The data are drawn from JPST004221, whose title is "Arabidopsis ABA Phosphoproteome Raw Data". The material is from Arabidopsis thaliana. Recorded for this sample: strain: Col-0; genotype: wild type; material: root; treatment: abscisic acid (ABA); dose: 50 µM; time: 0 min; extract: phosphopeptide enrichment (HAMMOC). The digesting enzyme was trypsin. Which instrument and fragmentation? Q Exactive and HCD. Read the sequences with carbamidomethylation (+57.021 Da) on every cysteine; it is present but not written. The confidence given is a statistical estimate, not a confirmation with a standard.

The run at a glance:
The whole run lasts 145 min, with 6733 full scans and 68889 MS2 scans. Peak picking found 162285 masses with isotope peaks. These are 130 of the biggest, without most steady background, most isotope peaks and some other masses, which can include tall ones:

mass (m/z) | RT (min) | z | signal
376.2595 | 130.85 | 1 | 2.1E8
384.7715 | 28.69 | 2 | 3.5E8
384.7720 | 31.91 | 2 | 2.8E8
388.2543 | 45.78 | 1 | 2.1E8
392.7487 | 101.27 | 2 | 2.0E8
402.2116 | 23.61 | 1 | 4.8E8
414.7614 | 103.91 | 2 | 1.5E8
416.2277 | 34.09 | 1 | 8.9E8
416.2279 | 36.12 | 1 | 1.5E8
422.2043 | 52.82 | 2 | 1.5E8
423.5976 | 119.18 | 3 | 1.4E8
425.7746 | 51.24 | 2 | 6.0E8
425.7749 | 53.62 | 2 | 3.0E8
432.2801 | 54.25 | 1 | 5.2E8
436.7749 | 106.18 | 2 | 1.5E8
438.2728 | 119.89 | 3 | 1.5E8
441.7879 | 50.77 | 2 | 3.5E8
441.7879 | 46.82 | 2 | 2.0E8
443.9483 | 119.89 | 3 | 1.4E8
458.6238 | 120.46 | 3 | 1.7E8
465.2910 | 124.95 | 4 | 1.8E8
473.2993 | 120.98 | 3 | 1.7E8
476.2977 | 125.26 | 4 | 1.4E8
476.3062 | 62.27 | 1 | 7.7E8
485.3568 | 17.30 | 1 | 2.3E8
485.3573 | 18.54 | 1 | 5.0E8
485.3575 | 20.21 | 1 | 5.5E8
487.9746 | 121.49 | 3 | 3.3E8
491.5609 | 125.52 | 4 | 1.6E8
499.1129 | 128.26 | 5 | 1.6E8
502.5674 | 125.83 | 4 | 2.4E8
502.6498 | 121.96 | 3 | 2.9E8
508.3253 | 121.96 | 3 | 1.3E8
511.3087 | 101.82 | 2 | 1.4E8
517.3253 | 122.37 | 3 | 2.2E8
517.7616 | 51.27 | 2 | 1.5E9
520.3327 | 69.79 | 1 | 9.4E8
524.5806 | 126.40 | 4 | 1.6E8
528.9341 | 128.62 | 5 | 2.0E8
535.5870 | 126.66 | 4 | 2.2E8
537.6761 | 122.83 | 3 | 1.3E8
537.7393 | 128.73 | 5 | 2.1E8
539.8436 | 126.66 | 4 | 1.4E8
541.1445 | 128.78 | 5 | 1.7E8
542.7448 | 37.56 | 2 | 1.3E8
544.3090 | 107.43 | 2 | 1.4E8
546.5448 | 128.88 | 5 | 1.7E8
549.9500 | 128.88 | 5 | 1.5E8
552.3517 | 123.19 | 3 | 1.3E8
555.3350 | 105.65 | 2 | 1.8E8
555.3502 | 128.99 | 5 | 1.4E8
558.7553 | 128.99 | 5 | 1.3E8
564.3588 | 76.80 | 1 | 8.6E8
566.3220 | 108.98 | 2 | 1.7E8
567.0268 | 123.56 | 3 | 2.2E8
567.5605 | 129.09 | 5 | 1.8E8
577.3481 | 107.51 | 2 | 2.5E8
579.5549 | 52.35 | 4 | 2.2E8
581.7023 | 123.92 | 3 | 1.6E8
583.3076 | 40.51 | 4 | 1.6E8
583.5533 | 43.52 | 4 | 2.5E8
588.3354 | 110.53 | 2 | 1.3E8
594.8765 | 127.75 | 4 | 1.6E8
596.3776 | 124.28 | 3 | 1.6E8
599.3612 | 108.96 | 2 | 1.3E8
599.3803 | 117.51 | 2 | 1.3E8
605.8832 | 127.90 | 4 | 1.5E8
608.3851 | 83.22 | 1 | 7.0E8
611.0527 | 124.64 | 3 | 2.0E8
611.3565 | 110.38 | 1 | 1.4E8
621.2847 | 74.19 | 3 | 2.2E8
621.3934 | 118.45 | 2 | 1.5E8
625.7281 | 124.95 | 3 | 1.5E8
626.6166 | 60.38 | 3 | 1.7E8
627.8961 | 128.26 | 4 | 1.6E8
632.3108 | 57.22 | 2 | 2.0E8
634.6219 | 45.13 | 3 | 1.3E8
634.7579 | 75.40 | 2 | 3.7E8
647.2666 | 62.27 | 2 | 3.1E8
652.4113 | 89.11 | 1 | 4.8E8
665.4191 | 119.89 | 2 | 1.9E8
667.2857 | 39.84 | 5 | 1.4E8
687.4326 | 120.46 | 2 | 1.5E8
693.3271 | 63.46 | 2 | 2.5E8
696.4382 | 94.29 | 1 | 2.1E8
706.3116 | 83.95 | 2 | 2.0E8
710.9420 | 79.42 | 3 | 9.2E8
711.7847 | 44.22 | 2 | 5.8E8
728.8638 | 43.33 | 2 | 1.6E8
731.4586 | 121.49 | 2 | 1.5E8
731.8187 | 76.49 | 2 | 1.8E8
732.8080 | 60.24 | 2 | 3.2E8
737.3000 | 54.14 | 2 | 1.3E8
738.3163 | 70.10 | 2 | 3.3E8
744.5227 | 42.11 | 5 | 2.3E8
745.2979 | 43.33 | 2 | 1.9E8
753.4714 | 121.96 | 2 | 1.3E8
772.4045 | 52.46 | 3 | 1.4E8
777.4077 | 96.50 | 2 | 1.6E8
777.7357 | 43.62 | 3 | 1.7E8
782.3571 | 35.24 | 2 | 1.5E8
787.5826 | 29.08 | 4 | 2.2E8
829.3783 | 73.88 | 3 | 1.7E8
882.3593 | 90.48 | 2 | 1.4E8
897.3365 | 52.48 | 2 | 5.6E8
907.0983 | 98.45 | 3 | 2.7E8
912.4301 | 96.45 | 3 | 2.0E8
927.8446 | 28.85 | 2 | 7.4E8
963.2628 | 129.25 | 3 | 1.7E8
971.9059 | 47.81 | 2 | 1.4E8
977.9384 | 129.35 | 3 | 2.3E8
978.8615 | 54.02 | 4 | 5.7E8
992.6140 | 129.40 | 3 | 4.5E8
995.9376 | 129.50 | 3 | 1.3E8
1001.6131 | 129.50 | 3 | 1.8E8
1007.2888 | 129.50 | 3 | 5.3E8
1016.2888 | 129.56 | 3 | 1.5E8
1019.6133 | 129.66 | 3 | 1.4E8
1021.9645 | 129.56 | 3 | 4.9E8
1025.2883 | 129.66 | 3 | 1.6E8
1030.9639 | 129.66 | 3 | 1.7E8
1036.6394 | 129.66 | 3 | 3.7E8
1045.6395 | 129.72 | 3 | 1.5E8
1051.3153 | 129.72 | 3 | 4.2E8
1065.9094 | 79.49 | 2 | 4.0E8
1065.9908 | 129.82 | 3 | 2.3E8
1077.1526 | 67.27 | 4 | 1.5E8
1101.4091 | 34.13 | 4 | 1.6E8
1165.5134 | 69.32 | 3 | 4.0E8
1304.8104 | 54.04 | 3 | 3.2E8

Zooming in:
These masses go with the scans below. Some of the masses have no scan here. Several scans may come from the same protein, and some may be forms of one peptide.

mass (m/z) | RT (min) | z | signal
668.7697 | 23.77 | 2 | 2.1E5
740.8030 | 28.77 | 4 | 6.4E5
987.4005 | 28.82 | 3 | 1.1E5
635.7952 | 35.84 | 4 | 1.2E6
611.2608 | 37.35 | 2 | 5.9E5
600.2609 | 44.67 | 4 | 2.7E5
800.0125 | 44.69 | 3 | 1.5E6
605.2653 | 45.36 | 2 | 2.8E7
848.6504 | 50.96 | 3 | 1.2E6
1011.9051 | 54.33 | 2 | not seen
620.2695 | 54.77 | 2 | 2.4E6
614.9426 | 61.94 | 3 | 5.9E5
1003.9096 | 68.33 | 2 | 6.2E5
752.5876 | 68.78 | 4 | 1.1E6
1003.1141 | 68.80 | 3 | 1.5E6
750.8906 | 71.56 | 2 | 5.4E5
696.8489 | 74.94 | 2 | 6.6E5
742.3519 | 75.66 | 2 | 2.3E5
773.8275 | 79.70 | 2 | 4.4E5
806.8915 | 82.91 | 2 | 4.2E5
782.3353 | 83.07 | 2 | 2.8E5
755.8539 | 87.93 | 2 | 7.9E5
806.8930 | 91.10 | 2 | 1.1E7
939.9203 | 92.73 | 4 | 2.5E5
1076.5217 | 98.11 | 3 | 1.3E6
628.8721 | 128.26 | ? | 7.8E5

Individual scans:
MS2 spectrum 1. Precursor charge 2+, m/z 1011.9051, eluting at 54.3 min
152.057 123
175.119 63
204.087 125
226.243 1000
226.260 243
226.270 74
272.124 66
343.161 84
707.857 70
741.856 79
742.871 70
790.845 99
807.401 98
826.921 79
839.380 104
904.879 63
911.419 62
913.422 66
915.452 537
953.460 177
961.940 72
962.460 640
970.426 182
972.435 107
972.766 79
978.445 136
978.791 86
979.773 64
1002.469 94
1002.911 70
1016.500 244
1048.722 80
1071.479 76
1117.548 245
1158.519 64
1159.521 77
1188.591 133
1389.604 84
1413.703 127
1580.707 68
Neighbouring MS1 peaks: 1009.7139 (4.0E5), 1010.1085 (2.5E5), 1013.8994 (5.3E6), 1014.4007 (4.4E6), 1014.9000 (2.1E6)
Sequence: DTGCAESGSSTPLM[Oxidation]S[Phospho]GELK (prob. 0.60) or other (prob. 0.40)
Source protein: Serine/threonine-protein kinase PBL36 (PBL36, F4J0D2), if the peptide is right
Fragment matches: y8 (970.426), y13 (1389.604), y10 iso1 (1159.521), y9 (1071.479), precursor-18^2 (1002.911), y10 (1158.519)

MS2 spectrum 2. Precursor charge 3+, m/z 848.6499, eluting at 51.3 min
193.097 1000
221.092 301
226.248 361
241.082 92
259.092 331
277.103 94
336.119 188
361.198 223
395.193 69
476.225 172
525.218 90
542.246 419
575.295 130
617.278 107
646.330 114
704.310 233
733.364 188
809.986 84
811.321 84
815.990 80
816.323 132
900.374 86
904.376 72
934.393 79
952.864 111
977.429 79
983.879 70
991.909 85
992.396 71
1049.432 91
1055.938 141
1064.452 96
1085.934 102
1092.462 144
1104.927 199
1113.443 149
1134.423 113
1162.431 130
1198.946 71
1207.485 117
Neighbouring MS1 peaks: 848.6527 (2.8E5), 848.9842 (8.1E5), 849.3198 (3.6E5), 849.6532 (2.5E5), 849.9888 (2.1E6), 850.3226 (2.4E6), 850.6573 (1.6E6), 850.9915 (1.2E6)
Sequence: GYDGADS[Phospho]PIRESS[Phospho]PSRS[Phospho]PPAEE (prob. 0.35) or GYDGADS[Phospho]PIRESS[Phospho]PS[Phospho]RSPPAEE (prob. 0.25) or GYDGADSPIRES[Phospho]S[Phospho]PSRS[Phospho]PPAEE (prob. 0.10) or GYDGADS[Phospho]PIRES[Phospho]SPSRS[Phospho]PPAEE (prob. 0.10) or other (prob. 0.20)
Same sequence; the site is what is uncertain.
Source protein: hypothetical protein (At5g52040, A0A654GAD2), if the peptide is right
Fragment matches for the leading candidate: a2 (193.097), y5 (542.246), y2-18 (259.092), b2 (221.092), b3 (336.119), y9-98^2 (476.225), y20-98^2 (1113.443), precursor-98^3 iso1 (816.323), y20^2 (1162.431), b20^2 (1134.423), b17-98^2 (952.864), y2 (277.103), y9 (1049.432), y9^2 (525.218), precursor-98^3 (815.990), y16-98^2 (934.393), b21^2 (1198.946), internal PPAE (395.193)

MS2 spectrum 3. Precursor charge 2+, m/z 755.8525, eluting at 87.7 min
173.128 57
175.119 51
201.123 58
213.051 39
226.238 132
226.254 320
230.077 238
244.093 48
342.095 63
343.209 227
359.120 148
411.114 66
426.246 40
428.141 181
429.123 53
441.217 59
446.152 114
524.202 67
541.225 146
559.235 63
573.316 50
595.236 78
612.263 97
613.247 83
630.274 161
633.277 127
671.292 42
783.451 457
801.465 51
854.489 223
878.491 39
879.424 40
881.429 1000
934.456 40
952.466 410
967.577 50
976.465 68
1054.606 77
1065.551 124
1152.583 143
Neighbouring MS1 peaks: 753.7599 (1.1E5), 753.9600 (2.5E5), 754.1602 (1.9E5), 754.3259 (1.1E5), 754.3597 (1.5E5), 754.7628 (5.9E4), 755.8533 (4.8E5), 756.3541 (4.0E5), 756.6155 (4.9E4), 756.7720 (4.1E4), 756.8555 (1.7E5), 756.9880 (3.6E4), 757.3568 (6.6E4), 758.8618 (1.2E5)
Sequence: DNESLAPIFT[Phospho]PAR (prob. 0.99)
Source protein: TOM1-like protein 1 (TOL1, Q9LFL3)
Fragment matches: y7 (881.429), y7-98 (783.451), y8 (952.466), b2 (230.077), y3 (343.209), y8-98 (854.489), b4-18 (428.141), b6 (630.274), b3 (359.120), b5-18 (541.225), y10 (1152.583), y9 (1065.551), b4 (446.152), b6-18 (612.263), b6-17 (613.247), y10-98 (1054.606), b5 (559.235), b3-17 (342.095), y7^2 (441.217), internal SL (201.123), internal SL-28 (173.128), b4-17 (429.123), y1 (175.119), y9-98 (967.577), y5-98 (573.316), internal NE (244.093), y5 (671.292), y4-98 (426.246), y8-18 (934.456), b2-17 (213.051)

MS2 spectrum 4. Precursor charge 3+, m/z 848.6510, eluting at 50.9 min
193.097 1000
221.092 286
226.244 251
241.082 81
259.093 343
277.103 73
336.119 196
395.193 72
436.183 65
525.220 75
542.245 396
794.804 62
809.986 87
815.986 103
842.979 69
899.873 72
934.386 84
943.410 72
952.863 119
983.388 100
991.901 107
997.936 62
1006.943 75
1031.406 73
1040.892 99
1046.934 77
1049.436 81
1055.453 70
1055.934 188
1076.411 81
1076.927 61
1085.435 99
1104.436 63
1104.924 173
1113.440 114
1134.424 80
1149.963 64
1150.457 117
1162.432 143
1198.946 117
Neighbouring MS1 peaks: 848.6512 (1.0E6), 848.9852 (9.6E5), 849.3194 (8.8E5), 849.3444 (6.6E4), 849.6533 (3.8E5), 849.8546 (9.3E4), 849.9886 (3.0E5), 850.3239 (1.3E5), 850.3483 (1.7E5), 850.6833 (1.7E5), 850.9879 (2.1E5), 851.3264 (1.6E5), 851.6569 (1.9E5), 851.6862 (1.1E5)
Sequence: GYDGADS[Phospho]PIRESS[Phospho]PSRS[Phospho]PPAEE (prob. 0.55) or GYDGADS[Phospho]PIRESS[Phospho]PS[Phospho]RSPPAEE (prob. 0.20) or GYDGADS[Phospho]PIRES[Phospho]SPSRS[Phospho]PPAEE (prob. 0.10) or GYDGADS[Phospho]PIRES[Phospho]SPS[Phospho]RSPPAEE (prob. 0.05)
Same sequence; the site is what is uncertain.
Source protein: hypothetical protein (At5g52040, A0A654GAD2)
Fragment matches for the leading candidate: a2 (193.097), y5 (542.245), y2-18 (259.093), b2 (221.092), b3 (336.119), y19-98^2 (1055.934), y19^2 (1104.924), y20^2 (1162.432), b17-98^2 (952.863), b21^2 (1198.946), b21-98^2 iso1 (1150.457), y20-98^2 (1113.440), y17-98^2 (991.901), precursor-98^3 (815.986), y17^2 (1040.892), b20-98^2 (1085.435), y16-98^2 (934.386), y9 (1049.436), y18^2 (1076.411), b20^2 (1134.424), y9^2 (525.220), y2 (277.103), internal PPAE (395.193), y15^2 (899.873), precursor-17^3 (842.979), b21-98^2 (1149.963), y13^2 (794.804)

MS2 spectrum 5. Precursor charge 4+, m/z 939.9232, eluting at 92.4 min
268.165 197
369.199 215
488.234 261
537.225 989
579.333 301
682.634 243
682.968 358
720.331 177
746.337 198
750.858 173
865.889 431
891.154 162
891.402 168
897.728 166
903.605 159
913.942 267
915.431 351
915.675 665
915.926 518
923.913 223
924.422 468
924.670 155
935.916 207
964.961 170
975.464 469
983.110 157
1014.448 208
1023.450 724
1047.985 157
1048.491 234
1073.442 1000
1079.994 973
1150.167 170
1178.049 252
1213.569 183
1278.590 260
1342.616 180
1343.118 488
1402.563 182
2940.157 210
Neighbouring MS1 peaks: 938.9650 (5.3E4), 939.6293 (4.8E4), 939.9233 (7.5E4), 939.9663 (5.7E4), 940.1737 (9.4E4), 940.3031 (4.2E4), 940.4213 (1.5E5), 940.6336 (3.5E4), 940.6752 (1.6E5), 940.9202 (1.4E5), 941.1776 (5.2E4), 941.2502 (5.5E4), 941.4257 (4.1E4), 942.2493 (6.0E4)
Sequence: YEEM[Oxidation]NKPSAPLTSHEPAM[Oxidation]IPVAEEPDDS[Phospho]PIHGR (prob. 0.90)
Source protein: TOM1-like protein 1 (TOL1, Q9LFL3)
Fragment matches: y9 (1073.442), y9^2 (537.225), b19^2 (1079.994), b18^2 (1023.450), precursor-98^4 iso1 (915.675), precursor-98^4 iso2 (915.926), b24^2 iso1 (1343.118), y9-98 (975.464), b15^2 (865.889), b18^3 iso1 (682.968), precursor-98^4 (915.431), y5 (579.333), y9-98^2 (488.234), b21^2 (1178.049), b18^3 (682.634), precursor-64^4 (923.913), y3 (369.199), b18-18^2 (1014.448), y6 (746.337), internal PVA (268.165), b22^2 (1213.569), y12 (1402.563), b24^2 (1342.616), b19^3 (720.331), y14-98^2 (750.858), y18-98^2 (964.961)

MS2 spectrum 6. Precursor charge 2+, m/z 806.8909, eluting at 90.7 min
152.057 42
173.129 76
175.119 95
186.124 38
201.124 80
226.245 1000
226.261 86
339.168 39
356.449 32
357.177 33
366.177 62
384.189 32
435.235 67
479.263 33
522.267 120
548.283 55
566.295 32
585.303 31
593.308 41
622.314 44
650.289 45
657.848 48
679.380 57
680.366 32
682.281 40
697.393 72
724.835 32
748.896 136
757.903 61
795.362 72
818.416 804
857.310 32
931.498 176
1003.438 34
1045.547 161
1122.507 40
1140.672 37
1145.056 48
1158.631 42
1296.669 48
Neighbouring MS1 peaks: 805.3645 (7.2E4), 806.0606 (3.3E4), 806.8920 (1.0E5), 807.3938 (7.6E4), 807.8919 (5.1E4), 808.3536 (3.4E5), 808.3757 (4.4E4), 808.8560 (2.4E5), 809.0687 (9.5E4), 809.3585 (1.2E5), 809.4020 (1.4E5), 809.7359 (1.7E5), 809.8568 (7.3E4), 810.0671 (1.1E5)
Sequence: SLSS[Phospho]LNLPQASPYR (prob. 0.60) or SLS[Phospho]SLNLPQASPYR (prob. 0.35)
Same sequence; the site is what is uncertain.
Source protein: Serine/threonine-protein kinase PBL36 (PBL36, F4J0D2)
Fragment matches for the leading candidate: y7 (818.416), y8 (931.498), y9 (1045.547), y4 (522.267), y1 (175.119), b2 (201.124), a2 (173.129), b7 (795.362), b7-98 (697.393), y3 (435.235), precursor-98^2 (757.903), y12-98^2 (657.848), y10 (1158.631), y5 (593.308), b6 (682.281), b4-98 (357.177), internal PQAS (384.189)

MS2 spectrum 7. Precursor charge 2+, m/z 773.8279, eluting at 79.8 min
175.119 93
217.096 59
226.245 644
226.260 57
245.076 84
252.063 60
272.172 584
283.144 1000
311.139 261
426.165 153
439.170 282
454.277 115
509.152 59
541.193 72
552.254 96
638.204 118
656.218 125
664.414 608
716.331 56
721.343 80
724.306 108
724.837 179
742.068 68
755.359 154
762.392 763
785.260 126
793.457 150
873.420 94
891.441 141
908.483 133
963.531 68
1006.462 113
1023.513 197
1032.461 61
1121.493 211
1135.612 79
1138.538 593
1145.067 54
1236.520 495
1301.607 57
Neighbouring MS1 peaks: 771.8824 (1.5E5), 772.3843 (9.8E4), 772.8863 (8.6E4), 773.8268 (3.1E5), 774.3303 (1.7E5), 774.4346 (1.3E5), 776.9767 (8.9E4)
Sequence: FYDDDEPLLS[Phospho]PR (prob. 0.99)
Source protein: E3 ubiquitin-protein ligase WAV3 (WAV3, Q9LTA6)
Fragment matches: a2 (283.144), y6 (762.392), y6-98 (664.414), y10-98 (1138.538), y2 (272.172), y10 (1236.520), y3 (439.170), b2 (311.139), y9 (1121.493), y9-98 (1023.513), precursor-98^2 (724.837), b3 (426.165), y7-98 (793.457), y7 (891.441), y8-98 (908.483), b6 (785.260), b5 (656.218), b5-18 (638.204), y4-98 (454.277), y8 (1006.462), y4 (552.254), y7-18 (873.420), y1 (175.119), internal DE (245.076), b4 (541.193), internal YDDD (509.152), y11-98 (1301.607)

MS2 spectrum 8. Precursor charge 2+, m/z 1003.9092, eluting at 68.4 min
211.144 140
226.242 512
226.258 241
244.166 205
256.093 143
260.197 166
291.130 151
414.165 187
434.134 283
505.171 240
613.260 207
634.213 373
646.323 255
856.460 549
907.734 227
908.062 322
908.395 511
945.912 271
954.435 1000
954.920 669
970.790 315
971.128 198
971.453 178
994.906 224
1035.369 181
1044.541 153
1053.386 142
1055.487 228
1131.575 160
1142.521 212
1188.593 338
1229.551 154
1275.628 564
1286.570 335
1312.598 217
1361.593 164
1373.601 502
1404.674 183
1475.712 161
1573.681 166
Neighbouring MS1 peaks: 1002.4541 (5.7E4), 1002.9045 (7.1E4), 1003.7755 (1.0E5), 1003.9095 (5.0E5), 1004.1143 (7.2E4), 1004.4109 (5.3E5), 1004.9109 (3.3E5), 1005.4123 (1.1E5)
Sequence: DTGCAESGSSTPLMS[Phospho]GELK (prob. 0.99)
Source protein: Serine/threonine-protein kinase PBL36 (PBL36, F4J0D2)
Fragment matches: y8 (954.435), precursor-98^2 (954.920), y13-98 (1275.628), y8-98 (856.460), y13 (1373.601), b6 (634.213), y12-98 (1188.593), y12 (1286.570), b4 (434.134), y6-98 (646.323), b5 (505.171), y9 (1055.487), precursor-18^2 (994.906), y10 (1142.521), y5 (613.260), y14-98 (1404.674), b11-18 (1035.369), y2 (260.197), y15 (1573.681), y15-98 (1475.712), y11-98 (1131.575), y11 (1229.551), y10-98 (1044.541), b3-18 (256.093), b11 (1053.386), internal PL (211.144)

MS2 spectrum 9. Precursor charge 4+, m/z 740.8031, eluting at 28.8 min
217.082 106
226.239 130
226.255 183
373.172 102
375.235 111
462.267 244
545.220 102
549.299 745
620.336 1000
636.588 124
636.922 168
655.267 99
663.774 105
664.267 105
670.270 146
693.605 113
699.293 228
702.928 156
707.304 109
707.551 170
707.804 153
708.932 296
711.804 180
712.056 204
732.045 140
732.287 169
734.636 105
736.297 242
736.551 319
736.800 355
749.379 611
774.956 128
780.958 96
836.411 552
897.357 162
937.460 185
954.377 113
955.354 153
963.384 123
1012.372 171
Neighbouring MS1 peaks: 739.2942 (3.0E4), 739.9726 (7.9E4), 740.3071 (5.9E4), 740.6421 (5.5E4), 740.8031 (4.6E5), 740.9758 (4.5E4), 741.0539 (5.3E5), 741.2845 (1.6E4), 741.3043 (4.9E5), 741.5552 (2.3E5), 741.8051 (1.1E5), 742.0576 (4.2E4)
Sequence: KEN[Deamidated]GDHKEEEEATS[Phospho]DENTSEASSSLR (prob. 0.90)
Source protein: Nuclear transcription factor Y subunit A-4 (NFYA4, Q8VY64)
Fragment matches: y6 (620.336), y5 (549.299), y7 (749.379), y8 (836.411), precursor-17^4 iso1 (736.800), precursor-17^4 (736.551), b18^3 (708.932), y4 (462.267), precursor-18^4 (736.297), b12^2 (699.293), y9 (937.460), b17^2 (1012.372), b16^2 (955.354), b17-98^2 (963.384), y3 (375.235), internal SE (217.082), b6-18 (664.267), b11^2 (663.774), b5 (545.220), b3 (373.172), b11-17^2 (655.267), b20^3 (780.958)

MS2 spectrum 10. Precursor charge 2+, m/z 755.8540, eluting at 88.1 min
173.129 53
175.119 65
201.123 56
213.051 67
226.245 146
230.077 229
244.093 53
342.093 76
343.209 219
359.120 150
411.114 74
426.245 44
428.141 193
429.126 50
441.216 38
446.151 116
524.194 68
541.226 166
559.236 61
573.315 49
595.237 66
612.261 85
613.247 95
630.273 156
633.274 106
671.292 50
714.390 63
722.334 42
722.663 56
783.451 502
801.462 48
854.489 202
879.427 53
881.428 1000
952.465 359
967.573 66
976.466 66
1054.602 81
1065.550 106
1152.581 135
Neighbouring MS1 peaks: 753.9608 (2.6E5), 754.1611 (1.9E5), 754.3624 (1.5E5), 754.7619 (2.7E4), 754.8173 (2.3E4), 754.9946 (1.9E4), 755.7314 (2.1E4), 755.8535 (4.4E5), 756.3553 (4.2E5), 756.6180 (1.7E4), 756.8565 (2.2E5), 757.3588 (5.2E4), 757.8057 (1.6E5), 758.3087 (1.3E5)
The same precursor as scan 3 and at about the same time. Shared peaks include that scan's y1, y3, y5, y7, y7^2, y8, y9 and y10.
Sequence: DNESLAPIFT[Phospho]PAR (prob. 0.99)
Source protein: TOM1-like protein 1 (TOL1, Q9LFL3)
Fragment matches: y7 (881.428), y7-98 (783.451), y8 (952.465), b2 (230.077), y3 (343.209), y8-98 (854.489), b4-18 (428.141), b5-18 (541.226), b6 (630.273), b3 (359.120), y10 (1152.581), b4 (446.151), y9 (1065.550), b6-17 (613.247), b6-18 (612.261), y10-98 (1054.602), b3-17 (342.093), b2-17 (213.051), y9-98 (967.573), y1 (175.119), b5 (559.236), internal SL (201.123), internal NE (244.093), internal SL-28 (173.129), y5 (671.292), b4-17 (429.126), y5-98 (573.315), y4-98 (426.245), y7^2 (441.216)

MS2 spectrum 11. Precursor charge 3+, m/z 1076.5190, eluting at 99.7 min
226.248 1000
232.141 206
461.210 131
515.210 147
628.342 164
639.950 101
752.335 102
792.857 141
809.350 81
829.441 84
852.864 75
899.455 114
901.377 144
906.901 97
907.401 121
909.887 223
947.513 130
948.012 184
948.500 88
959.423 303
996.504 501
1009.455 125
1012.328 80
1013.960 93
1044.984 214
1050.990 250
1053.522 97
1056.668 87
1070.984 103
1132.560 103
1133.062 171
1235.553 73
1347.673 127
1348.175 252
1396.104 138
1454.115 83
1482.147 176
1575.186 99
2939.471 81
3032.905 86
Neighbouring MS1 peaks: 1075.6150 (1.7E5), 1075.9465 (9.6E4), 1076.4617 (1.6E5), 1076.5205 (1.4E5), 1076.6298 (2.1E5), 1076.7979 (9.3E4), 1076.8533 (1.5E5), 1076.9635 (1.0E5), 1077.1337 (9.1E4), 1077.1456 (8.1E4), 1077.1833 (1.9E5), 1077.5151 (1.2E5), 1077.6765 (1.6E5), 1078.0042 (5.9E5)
Sequence: no confident match

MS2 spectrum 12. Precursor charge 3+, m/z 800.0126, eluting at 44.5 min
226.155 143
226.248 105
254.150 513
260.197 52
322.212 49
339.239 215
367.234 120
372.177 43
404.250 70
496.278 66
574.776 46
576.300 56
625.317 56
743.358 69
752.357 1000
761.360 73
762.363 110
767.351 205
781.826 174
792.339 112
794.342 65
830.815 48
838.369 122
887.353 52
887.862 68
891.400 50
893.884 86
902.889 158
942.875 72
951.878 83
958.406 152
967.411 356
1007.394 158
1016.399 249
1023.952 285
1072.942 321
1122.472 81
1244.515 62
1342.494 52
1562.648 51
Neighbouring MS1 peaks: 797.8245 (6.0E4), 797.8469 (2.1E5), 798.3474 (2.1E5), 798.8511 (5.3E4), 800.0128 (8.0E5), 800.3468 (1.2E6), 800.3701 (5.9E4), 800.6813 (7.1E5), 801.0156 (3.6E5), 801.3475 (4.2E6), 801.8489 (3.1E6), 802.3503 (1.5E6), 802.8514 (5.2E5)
Sequence: GPVIEEIDS[Phospho]DDEKEGEGDKEK (prob. 0.99)
Source protein: AT4g22740/T12H17_130 (At4g22740, Q940N4)
Fragment matches: b3 (254.150), y17-98^2 (967.411), y18^2 (1072.942), y18-98^2 (1023.952), y17^2 (1016.399), a4 (339.239), precursor-98^3 (767.351), y14-98^2 (781.826), y16-98^2 (902.889), y17-18^2 (1007.394), a3 (226.155), y15-98^2 (838.369), b4 (367.234), y7 (762.363), y16^2 (951.878), y19^2 (1122.472), y16-18^2 (942.875), y3 (404.250), y15^2 iso1 (887.862), b5 (496.278), precursor-17^3 (794.342), b6 (625.317), y5 (576.300), y15^2 (887.353), y14-98 (1562.648), y8 (891.400), y14^2 (830.815), y10^2 (574.776), internal IEE (372.177)

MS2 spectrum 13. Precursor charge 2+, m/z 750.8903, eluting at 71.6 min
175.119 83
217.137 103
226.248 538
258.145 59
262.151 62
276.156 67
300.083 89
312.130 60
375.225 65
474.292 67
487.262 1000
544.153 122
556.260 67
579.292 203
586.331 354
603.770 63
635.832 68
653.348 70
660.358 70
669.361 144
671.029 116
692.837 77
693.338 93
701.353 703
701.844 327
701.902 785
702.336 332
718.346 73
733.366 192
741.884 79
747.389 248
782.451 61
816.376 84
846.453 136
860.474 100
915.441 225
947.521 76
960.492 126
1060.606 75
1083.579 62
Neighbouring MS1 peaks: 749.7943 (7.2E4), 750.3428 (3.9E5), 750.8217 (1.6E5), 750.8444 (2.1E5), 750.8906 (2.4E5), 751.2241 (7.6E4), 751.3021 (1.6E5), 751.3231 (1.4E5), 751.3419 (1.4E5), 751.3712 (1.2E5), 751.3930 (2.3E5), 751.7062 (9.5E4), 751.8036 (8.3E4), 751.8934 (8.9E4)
Sequence: [Acetyl]-ATKLES[Phospho]FKVVEK (prob. 0.80) or ASRSSQTKPTGHSR with an M+1 precursor (prob. 0.05) or other (prob. 0.15)
Different peptides fit this precursor.
Source protein: Serine/threonine-protein kinase PBL36 (PBL36, F4J0D2), if the peptide is right
Fragment matches for the leading candidate: precursor-98^2 (701.902), precursor-18^2 (741.884), y8-98 (947.521), y9-98 (1060.606), y4 (474.292), y2 (276.156), y3 (375.225), y2-18 (258.145)

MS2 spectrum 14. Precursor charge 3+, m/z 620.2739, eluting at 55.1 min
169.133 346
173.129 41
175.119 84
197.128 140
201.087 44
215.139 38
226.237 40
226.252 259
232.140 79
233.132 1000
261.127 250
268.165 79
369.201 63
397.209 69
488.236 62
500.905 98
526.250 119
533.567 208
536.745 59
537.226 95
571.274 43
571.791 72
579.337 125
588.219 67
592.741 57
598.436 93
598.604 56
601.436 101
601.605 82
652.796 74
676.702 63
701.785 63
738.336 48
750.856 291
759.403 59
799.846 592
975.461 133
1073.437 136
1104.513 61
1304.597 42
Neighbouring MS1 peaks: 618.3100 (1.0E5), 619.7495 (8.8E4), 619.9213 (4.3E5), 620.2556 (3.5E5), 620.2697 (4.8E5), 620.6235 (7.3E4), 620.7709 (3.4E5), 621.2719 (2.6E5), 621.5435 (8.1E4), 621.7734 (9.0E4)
Relative to scan 5, this peptide measures about 1897.86 Da lighter. The peaks in common include scan 5's y3, y5, y9 and y9^2.
Sequence: M[Oxidation]IPVAEEPDDS[Phospho]PIHGR (prob. 0.99)
Source protein: TOM1-like protein 1 (TOL1, Q9LFL3)
Fragment matches: a2 (233.132), y14^2 (799.846), y14-98^2 (750.856), b2 (261.127), y14^3 (533.567), b2-64 (197.128), y9 (1073.437), y9-98 (975.461), y5 (579.337), internal PVAEE (526.250), y9^2 (537.226), y1 (175.119), internal PVA (268.165), y2 (232.140), y12-98^2 (652.796), internal PVAE (397.209), y3 (369.201), y12^2 (701.785), y9-98^2 (488.236), y10-98 (1104.513), y10-18^2 (592.741), internal AE (201.087), y12-98 (1304.597)

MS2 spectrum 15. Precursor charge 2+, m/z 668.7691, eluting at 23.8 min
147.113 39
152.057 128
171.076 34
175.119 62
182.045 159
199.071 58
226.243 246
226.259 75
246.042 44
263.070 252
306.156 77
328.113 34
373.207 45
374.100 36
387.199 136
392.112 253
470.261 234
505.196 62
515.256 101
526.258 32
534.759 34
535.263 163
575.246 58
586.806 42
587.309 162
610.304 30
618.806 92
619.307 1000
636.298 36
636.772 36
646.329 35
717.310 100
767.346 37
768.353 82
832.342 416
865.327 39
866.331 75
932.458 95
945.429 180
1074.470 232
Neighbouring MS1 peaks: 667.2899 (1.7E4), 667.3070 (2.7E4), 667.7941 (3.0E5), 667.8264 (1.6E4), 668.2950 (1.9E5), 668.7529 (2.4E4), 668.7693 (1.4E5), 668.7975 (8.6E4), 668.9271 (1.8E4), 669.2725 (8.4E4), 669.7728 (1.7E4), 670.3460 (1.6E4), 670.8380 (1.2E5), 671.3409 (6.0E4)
Sequence: DM[Oxidation]EIDSDQPDR (prob. 0.99)
Source protein: Aminopeptidase P1 (APP1, F4JQH3)
Fragment matches: y7 (832.342), b3 (392.112), b2 (263.070), y9 (1074.470), y8 (945.429), y3 (387.199), y4 (515.256), y6 (717.310), b4 (505.196), y1 (175.119), b2-64 (199.071), precursor-64^2 (636.772), b3-18 (374.100), b3-64 (328.113)

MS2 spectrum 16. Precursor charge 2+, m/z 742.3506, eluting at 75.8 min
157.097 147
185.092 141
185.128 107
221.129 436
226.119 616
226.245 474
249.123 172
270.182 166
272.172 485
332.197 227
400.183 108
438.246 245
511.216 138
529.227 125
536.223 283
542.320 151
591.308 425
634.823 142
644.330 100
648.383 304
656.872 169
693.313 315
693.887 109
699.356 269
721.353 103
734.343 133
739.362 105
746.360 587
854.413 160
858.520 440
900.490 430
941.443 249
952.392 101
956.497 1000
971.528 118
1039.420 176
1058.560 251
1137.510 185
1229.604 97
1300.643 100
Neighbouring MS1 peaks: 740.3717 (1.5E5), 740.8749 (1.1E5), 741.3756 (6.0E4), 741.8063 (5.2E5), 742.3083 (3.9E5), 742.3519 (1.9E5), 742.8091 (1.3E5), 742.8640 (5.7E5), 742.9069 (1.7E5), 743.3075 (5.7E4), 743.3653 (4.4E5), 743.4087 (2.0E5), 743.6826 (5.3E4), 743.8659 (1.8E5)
Sequence: LAFLSGGSNPST[Phospho]PR (prob. 0.45) or LAFLSGGSNPS[Phospho]TPR (prob. 0.25) or LAFLSGGS[Phospho]NPSTPR (prob. 0.20)
Same sequence; the site is what is uncertain.
Source protein: E3 ubiquitin-protein ligase WAV3 (WAV3, Q9LTA6)
Fragment matches for the leading candidate: y2 (272.172), y10-98 (941.443), b3 (332.197), y10 (1039.420), y9-98 (854.413), b2 (185.128), y9 (952.392)

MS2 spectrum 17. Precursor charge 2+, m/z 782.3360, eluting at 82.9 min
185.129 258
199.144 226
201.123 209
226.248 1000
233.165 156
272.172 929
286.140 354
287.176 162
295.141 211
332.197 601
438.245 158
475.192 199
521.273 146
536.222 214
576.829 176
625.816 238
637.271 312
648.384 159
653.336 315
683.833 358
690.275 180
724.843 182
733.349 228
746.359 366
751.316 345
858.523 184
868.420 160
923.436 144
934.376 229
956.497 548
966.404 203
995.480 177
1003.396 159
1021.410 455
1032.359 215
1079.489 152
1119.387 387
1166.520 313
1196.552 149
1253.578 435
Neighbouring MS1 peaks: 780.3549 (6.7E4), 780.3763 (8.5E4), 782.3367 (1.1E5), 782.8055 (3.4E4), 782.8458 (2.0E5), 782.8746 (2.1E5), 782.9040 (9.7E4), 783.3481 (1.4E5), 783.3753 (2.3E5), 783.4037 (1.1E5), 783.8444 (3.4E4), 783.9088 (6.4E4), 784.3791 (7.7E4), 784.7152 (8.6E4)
Sequence: LAFLSGGS[Phospho]NPST[Phospho]PR (prob. 0.80) or LAFLSGGS[Phospho]NPS[Phospho]TPR (prob. 0.15)
Same sequence; the site is what is uncertain.
Source protein: E3 ubiquitin-protein ligase WAV3 (WAV3, Q9LTA6)
Fragment matches for the leading candidate: y2 (272.172), b3 (332.197), y10-98 (1021.410), y10 (1119.387), y6 (751.316), y6-98 (653.336), y5 (637.271), b2 (185.129), y9-98 (934.376), precursor-98^2 (733.349), y9 (1032.359), y12^2 (690.275)

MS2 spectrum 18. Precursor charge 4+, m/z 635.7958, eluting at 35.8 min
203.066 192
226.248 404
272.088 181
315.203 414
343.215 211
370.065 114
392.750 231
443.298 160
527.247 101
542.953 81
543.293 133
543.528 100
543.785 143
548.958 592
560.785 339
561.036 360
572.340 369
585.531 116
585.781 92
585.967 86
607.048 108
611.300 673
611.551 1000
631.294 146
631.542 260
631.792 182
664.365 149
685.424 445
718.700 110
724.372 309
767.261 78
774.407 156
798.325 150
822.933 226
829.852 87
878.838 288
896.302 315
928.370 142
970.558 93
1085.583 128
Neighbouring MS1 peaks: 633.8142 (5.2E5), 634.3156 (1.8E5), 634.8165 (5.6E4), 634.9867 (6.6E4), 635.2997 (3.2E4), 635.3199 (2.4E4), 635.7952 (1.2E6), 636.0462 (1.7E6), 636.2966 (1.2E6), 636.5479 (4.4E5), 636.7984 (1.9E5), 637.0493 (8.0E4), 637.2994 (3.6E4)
Sequence: SDS[Phospho]PGKDEPGYNKN[Deamidated]GEVLEKPAK (prob. 0.90)
Source protein: RPM1-interacting protein 4 (RIN4) family protein (At2g04410, F4IV84)
Fragment matches: precursor-98^4 iso1 (611.551), precursor-98^4 (611.300), y15^3 (548.958), y6 (685.424), y3 (315.203), y5 (572.340), b8 (896.302), y20^3 (724.372), b16^2 (878.838), precursor-17^4 (631.542), y7^2 (392.750), y15^2 (822.933), y6^2 (343.215), b2 (203.066), precursor-17^4 iso1 (631.792), b3-98 (272.088), y4 (443.298), y14^2 (774.407), b8-98 (798.325), y12^2 (664.365), precursor-18^4 (631.294), b17^2 (928.370), y10^2 (543.293), y10 (1085.583), b3 (370.065), internal PGKDE (527.247), y20^4 (543.528), y9 (970.558), b16-98^2 (829.852), b7 (767.261)

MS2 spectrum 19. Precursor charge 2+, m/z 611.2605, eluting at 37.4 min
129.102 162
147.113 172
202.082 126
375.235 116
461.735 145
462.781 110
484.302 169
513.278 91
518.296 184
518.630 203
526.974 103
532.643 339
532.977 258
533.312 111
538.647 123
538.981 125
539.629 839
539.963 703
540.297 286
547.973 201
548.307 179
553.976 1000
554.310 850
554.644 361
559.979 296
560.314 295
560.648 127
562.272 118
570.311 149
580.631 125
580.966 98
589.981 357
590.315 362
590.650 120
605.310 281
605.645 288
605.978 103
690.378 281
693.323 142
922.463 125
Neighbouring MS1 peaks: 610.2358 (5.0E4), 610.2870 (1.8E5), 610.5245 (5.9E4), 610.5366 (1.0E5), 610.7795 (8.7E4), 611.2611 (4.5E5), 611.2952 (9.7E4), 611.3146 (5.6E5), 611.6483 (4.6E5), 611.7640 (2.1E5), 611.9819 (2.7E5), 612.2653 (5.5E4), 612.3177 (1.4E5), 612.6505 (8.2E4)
Sequence: SNS[Phospho]YSEVTVR (prob. 0.85) or other (prob. 0.15)
Source protein: Uncharacterized protein (AXX17_At3g52610, A0A178VBJ2)
Fragment matches: y6 (690.378), y8-98^2 (461.735), b2 (202.082), y8-98 (922.463), precursor-98^2 (562.272), y3 (375.235)

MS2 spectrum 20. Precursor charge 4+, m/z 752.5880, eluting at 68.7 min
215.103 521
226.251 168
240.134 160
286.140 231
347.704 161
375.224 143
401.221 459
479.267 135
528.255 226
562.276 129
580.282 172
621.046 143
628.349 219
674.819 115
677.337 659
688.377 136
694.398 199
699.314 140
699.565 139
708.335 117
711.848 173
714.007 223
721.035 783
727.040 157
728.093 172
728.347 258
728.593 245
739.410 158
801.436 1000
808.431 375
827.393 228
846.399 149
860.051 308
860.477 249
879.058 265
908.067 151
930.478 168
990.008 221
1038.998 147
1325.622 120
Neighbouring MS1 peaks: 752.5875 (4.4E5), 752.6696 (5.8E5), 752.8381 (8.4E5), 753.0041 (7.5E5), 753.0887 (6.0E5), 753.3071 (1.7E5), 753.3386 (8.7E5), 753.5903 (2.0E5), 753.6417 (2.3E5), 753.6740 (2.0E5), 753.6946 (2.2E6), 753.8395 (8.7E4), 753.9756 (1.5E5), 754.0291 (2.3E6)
Sequence: VDASGPEDCPEEGRLPDAGPPS[Phospho]PATHLR (prob. 0.90)
Source protein: L-ascorbate peroxidase S, chloroplastic/mitochondrial (APXS, Q42592)
Fragment matches: b2 (215.103), y23^3 (860.051), y24^3 (879.058), precursor-98^4 iso1 (728.347), y8-98 (860.477), precursor-98^4 iso2 (728.593), b3 (286.140), y9^2 (528.255), y19-98^2 (990.008), y6 (694.398), precursor-98^4 (728.093), y6^2 (347.704), y25^3 (908.067), y19^2 (1038.998), y9-98^2 (479.267)

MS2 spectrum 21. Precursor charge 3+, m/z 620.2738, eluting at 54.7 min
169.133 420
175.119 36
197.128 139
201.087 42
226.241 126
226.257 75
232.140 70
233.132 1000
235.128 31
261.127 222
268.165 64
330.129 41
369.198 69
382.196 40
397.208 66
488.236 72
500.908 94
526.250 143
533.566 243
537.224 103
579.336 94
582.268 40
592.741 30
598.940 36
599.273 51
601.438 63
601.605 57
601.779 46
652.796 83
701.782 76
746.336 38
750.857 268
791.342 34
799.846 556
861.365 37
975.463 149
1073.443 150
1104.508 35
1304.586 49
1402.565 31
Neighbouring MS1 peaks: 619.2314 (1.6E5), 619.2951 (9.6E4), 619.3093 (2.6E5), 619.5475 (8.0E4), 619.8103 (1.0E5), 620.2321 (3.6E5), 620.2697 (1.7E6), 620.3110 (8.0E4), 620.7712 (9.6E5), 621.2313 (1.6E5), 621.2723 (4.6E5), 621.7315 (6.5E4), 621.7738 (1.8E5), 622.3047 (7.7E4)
Same precursor as scan 14 and at about the same time. Recurring here: scan 14's y2, y3, y5, y9, y9^2, y12^2, y14^2 and y14^3.
Sequence: M[Oxidation]IPVAEEPDDS[Phospho]PIHGR (prob. 0.99)
Source protein: TOM1-like protein 1 (TOL1, Q9LFL3)
Fragment matches: a2 (233.132), y14^2 (799.846), y14-98^2 (750.857), y14^3 (533.566), b2 (261.127), y9 (1073.443), y9-98 (975.463), internal PVAEE (526.250), b2-64 (197.128), y9^2 (537.224), y5 (579.336), y12-98^2 (652.796), y12^2 (701.782), y9-98^2 (488.236), y2 (232.140), y3 (369.198), internal PVAE (397.208), internal PVA (268.165), precursor-64^3 iso1 (599.273), y12-98 (1304.586), internal AE (201.087), internal AEE (330.129), y7-98^2 (382.196), y6 (746.336), y7 (861.365), y1 (175.119), precursor-64^3 (598.940), y10-98 (1104.508), y12 (1402.565), y10-18^2 (592.741)

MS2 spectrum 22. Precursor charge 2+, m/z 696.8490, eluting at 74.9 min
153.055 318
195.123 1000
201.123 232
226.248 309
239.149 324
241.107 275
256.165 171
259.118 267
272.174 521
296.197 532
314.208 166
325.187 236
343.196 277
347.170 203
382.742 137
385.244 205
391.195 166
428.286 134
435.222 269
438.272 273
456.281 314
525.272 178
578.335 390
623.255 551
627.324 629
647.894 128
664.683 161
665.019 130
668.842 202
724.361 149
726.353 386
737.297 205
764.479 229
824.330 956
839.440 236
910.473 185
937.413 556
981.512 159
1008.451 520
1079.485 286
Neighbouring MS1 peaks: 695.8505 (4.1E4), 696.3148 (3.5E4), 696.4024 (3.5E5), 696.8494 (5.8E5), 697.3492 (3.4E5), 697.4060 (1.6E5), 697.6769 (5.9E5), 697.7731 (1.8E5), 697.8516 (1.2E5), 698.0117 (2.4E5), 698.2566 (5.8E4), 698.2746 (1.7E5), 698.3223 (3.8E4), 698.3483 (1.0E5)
Sequence: LSLAAISNPSS[Phospho]PR (prob. 0.95)
Source protein: E3 ubiquitin-protein ligase WAV3 (WAV3, Q9LTA6)
Fragment matches: y7 (824.330), y8 (937.413), y5 (623.255), b3-18 (296.197), y2 (272.174), y9 (1008.451), y7-98 (726.353), b5 (456.281), y10 (1079.485), internal SLAA (343.196), b5-18 (438.272), y8-98 (839.440), b2 (201.123), b4 (385.244), y6 (737.297), y9-98 (910.473), internal LAA (256.165), b3 (314.208), y10-98 (981.512), a5 (428.286)

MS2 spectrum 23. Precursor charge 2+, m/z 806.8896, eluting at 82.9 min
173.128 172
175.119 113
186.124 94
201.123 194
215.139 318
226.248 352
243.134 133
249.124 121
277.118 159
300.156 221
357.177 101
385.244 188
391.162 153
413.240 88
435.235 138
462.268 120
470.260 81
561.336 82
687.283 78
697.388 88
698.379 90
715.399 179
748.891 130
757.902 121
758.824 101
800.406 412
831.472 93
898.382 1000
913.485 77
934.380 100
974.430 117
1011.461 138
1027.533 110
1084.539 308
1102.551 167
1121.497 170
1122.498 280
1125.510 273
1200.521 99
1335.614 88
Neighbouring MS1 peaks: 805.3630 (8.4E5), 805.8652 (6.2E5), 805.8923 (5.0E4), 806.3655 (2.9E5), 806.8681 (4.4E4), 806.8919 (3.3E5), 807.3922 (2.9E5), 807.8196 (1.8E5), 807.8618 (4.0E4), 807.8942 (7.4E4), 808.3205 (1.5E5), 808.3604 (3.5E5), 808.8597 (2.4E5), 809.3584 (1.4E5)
Sequence: SLSSLNLPQAS[Phospho]PYR (prob. 0.90)
Source protein: Serine/threonine-protein kinase PBL36 (PBL36, F4J0D2)
Fragment matches: y7 (898.382), y7-98 (800.406), y9 (1125.510), b2 (201.123), b7 (715.399), a2 (173.128), y8 (1011.461), y3 (435.235), precursor-98^2 (757.902), y1 (175.119), y9-98 (1027.533), b4-18 (357.177), b7-17 (698.379), b7-18 (697.388), b5-18 (470.260), y8-98 (913.485)

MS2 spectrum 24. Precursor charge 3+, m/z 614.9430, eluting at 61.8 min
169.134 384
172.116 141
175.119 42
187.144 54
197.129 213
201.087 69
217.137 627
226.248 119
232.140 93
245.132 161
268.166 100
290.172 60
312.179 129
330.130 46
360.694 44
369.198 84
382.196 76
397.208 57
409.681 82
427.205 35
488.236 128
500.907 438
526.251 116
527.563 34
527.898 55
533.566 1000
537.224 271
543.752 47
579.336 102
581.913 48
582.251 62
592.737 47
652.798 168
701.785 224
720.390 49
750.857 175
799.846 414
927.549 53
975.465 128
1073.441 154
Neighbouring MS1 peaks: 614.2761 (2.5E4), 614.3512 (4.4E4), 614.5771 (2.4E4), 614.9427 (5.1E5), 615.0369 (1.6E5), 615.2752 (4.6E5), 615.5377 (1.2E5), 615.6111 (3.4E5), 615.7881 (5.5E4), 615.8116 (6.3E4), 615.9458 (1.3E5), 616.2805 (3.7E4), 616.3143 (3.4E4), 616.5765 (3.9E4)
Against scan 21, this peptide measures about 15.99 Da lighter. Shared peaks include that scan's y2, y3, y5, y9, y9^2, y12^2, y14^2 and y14^3. Shifted by that mass: that scan's b2 to 245.132.
Sequence: MIPVAEEPDDS[Phospho]PIHGR (prob. 0.99)
Source protein: TOM1-like protein 1 (TOL1, Q9LFL3)
Fragment matches: y14^3 (533.566), a2 (217.137), y14^2 (799.846), internal PV-28 (169.134), y9^2 (537.224), y12^2 (701.785), internal PV (197.129), y14-98^2 (750.857), y12-98^2 (652.798), b2 (245.132), y9 (1073.441), y9-98^2 (488.236), y9-98 (975.465), internal PVAEE (526.251), y5 (579.336), internal PVA (268.166), y2 (232.140), y3 (369.198), y7-98^2 (382.196), internal AE (201.087), y5^2 (290.172), internal PVAE (397.208), y10-18^2 (592.737), internal AEE (330.130), y1 (175.119)

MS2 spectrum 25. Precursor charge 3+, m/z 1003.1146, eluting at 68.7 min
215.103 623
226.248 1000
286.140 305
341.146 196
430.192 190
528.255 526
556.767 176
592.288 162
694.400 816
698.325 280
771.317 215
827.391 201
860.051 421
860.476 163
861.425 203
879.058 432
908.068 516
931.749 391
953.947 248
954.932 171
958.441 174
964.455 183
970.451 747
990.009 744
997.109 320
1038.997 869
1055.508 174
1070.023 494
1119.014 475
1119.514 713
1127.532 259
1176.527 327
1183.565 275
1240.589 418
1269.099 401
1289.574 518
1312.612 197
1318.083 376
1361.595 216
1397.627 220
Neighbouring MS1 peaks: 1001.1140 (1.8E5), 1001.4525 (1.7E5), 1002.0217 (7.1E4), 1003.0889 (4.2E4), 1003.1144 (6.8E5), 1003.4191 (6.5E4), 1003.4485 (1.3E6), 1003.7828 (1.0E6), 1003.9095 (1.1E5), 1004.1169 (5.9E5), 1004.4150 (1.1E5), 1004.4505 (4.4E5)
Same neutral mass as scan 20, in a different charge state and at about the same time. Recurring here: scan 20's b2, b3, y6, y9^2, y19^2 and y25^3.
Sequence: VDASGPEDCPEEGRLPDAGPPS[Phospho]PATHLR (prob. 0.98)
Source protein: L-ascorbate peroxidase S, chloroplastic/mitochondrial (APXS, Q42592)
Fragment matches: y19^2 (1038.997), y6 (694.400), precursor-98^3 (970.451), y19-98^2 (990.009), y20^2 iso1 (1119.514), b2 (215.103), y9^2 (528.255), y23^2 (1289.574), y25^3 (908.068), y20-98^2 (1070.023), y20^2 (1119.014), y23-98^2 (1240.589), y24-98^2 (1269.099), y26^3 (931.749), y24^2 (1318.083), y21^2 (1176.527), precursor-18^3 (997.109), b3 (286.140), y13^2 (698.325), y11 (1183.565), y21-98^2 (1127.532), y25^2 (1361.595), b8 (771.317), y16^2 (861.425), y25-98^2 (1312.612), internal PDAG (341.146), b5 (430.192), y10^2 (556.767), y9 (1055.508), y8-98 (860.476), y11^2 (592.288)

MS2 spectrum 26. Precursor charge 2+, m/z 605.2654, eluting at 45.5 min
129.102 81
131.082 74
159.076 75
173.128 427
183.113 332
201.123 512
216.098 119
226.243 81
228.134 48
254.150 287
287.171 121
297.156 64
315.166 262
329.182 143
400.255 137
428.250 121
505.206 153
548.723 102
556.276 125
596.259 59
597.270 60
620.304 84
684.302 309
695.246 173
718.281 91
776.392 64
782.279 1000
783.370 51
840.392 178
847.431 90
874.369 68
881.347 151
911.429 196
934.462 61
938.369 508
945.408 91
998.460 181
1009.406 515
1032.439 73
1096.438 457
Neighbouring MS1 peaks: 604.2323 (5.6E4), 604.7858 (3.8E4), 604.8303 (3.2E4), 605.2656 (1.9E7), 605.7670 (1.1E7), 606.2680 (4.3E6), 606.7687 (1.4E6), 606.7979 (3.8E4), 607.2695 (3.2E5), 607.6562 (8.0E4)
Sequence: ISAGVSSM[Oxidation]S[Phospho]FK (prob. 0.75) or ISAGVSS[Phospho]M[Oxidation]SFK (prob. 0.25)
Same sequence; the site is what is uncertain.
Source protein: TOM1-like protein 1 (TOL1, Q9LFL3)
Fragment matches for the leading candidate: y6 (782.279), y9 (1009.406), b2 (201.123), y8 (938.369), y10 (1096.438), a2 (173.128), b2-18 (183.113), y6-98 (684.302), b3-18 (254.150), internal SAGV (315.166), y9-98 (911.429), y10-98 (998.460), y8-98 (840.392), y5 (695.246), y9^2 (505.206), y7 (881.347), b4 (329.182), a5 (400.255), precursor-98^2 (556.276), b5 (428.250), internal SAG (216.098), y10^2 (548.723), y6-64 (718.281), y9-64 (945.408), y1-18 (129.102), internal SA (159.076), internal SA-28 (131.082), y10-64 (1032.439), y8-64 (874.369), y5-98 (597.270), precursor-18^2 (596.259), y7-98 (783.370), internal AGV (228.134)

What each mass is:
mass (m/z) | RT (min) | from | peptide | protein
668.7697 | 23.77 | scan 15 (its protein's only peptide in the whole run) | DM[Oxidation]EIDSDQPDR | APP1 (rests on one peptide)
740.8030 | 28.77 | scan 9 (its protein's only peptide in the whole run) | KEN[Deamidated]GDHKEEEEATS[Phospho]DENTSEASSSLR | NFYA4 (rests on one peptide)
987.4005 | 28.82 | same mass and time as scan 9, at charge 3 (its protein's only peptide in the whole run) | KEN[Deamidated]GDHKEEEEATS[Phospho]DENTSEASSSLR | NFYA4 (rests on one peptide)
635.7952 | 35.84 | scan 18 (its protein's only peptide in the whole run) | SDS[Phospho]PGKDEPGYNKN[Deamidated]GEVLEKPAK | RPM1-interacting protein 4 (RIN4) family protein (F4IV84) (rests on one peptide)
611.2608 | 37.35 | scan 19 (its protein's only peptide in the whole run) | SNS[Phospho]YSEVTVR | Uncharacterized protein (A0A178VBJ2) (rests on one peptide)
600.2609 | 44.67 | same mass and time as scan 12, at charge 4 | GPVIEEIDS[Phospho]DDEKEGEGDKEK | AT4g22740/T12H17_130 (Q940N4)
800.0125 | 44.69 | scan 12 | GPVIEEIDS[Phospho]DDEKEGEGDKEK | AT4g22740/T12H17_130 (Q940N4)
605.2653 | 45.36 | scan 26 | ISAGVSSM[Oxidation]S[Phospho]FK (site uncertain) | TOL1
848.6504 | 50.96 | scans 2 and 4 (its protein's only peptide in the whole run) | GYDGADS[Phospho]PIRESS[Phospho]PSRS[Phospho]PPAEE (site uncertain) | hypothetical protein (A0A654GAD2) (rests on one peptide)
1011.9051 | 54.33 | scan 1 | DTGCAESGSSTPLM[Oxidation]S[Phospho]GELK (uncertain) | PBL36, if the peptide is right
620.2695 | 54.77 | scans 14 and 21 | M[Oxidation]IPVAEEPDDS[Phospho]PIHGR | TOL1
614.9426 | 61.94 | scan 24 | MIPVAEEPDDS[Phospho]PIHGR | TOL1
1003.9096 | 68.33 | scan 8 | DTGCAESGSSTPLMS[Phospho]GELK | PBL36
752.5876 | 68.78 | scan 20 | VDASGPEDCPEEGRLPDAGPPS[Phospho]PATHLR | APXS
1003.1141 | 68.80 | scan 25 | VDASGPEDCPEEGRLPDAGPPS[Phospho]PATHLR | APXS
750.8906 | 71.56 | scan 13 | [Acetyl]-ATKLES[Phospho]FKVVEK (uncertain) | PBL36, if the peptide is right
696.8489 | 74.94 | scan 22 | LSLAAISNPSS[Phospho]PR | WAV3
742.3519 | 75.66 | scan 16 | LAFLSGGSNPST[Phospho]PR (site uncertain) | WAV3
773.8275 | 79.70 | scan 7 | FYDDDEPLLS[Phospho]PR | WAV3
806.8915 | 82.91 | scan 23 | SLSSLNLPQAS[Phospho]PYR | PBL36
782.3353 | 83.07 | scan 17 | LAFLSGGS[Phospho]NPST[Phospho]PR (site uncertain) | WAV3
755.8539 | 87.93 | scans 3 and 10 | DNESLAPIFT[Phospho]PAR | TOL1
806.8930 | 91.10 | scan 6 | SLSS[Phospho]LNLPQASPYR (site uncertain) | PBL36
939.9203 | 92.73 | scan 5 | YEEM[Oxidation]NKPSAPLTSHEPAM[Oxidation]IPVAEEPDDS[Phospho]PIHGR | TOL1
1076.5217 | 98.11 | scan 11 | unknown | -
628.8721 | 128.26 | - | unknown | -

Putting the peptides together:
- Scans 3, 5, 10, 14, 21, 24 and 26: 4 peptides of TOM1-like protein 1 (TOL1, Q9LFL3). These scans cover residues 27-37, 186-198 and 310-342 of its 407 residues.
- Scans 6, 8 and 23: 2 peptides of Serine/threonine-protein kinase PBL36 (PBL36, F4J0D2). These scans cover residues 88-106 and 450-463 of its 476 residues. Scans 1 and 13 may belong here too.
- Scans 7, 16, 17 and 22: 3 peptides of E3 ubiquitin-protein ligase WAV3 (WAV3, Q9LTA6). These scans cover residues 45-58, 92-104 and 219-230 of its 740 residues.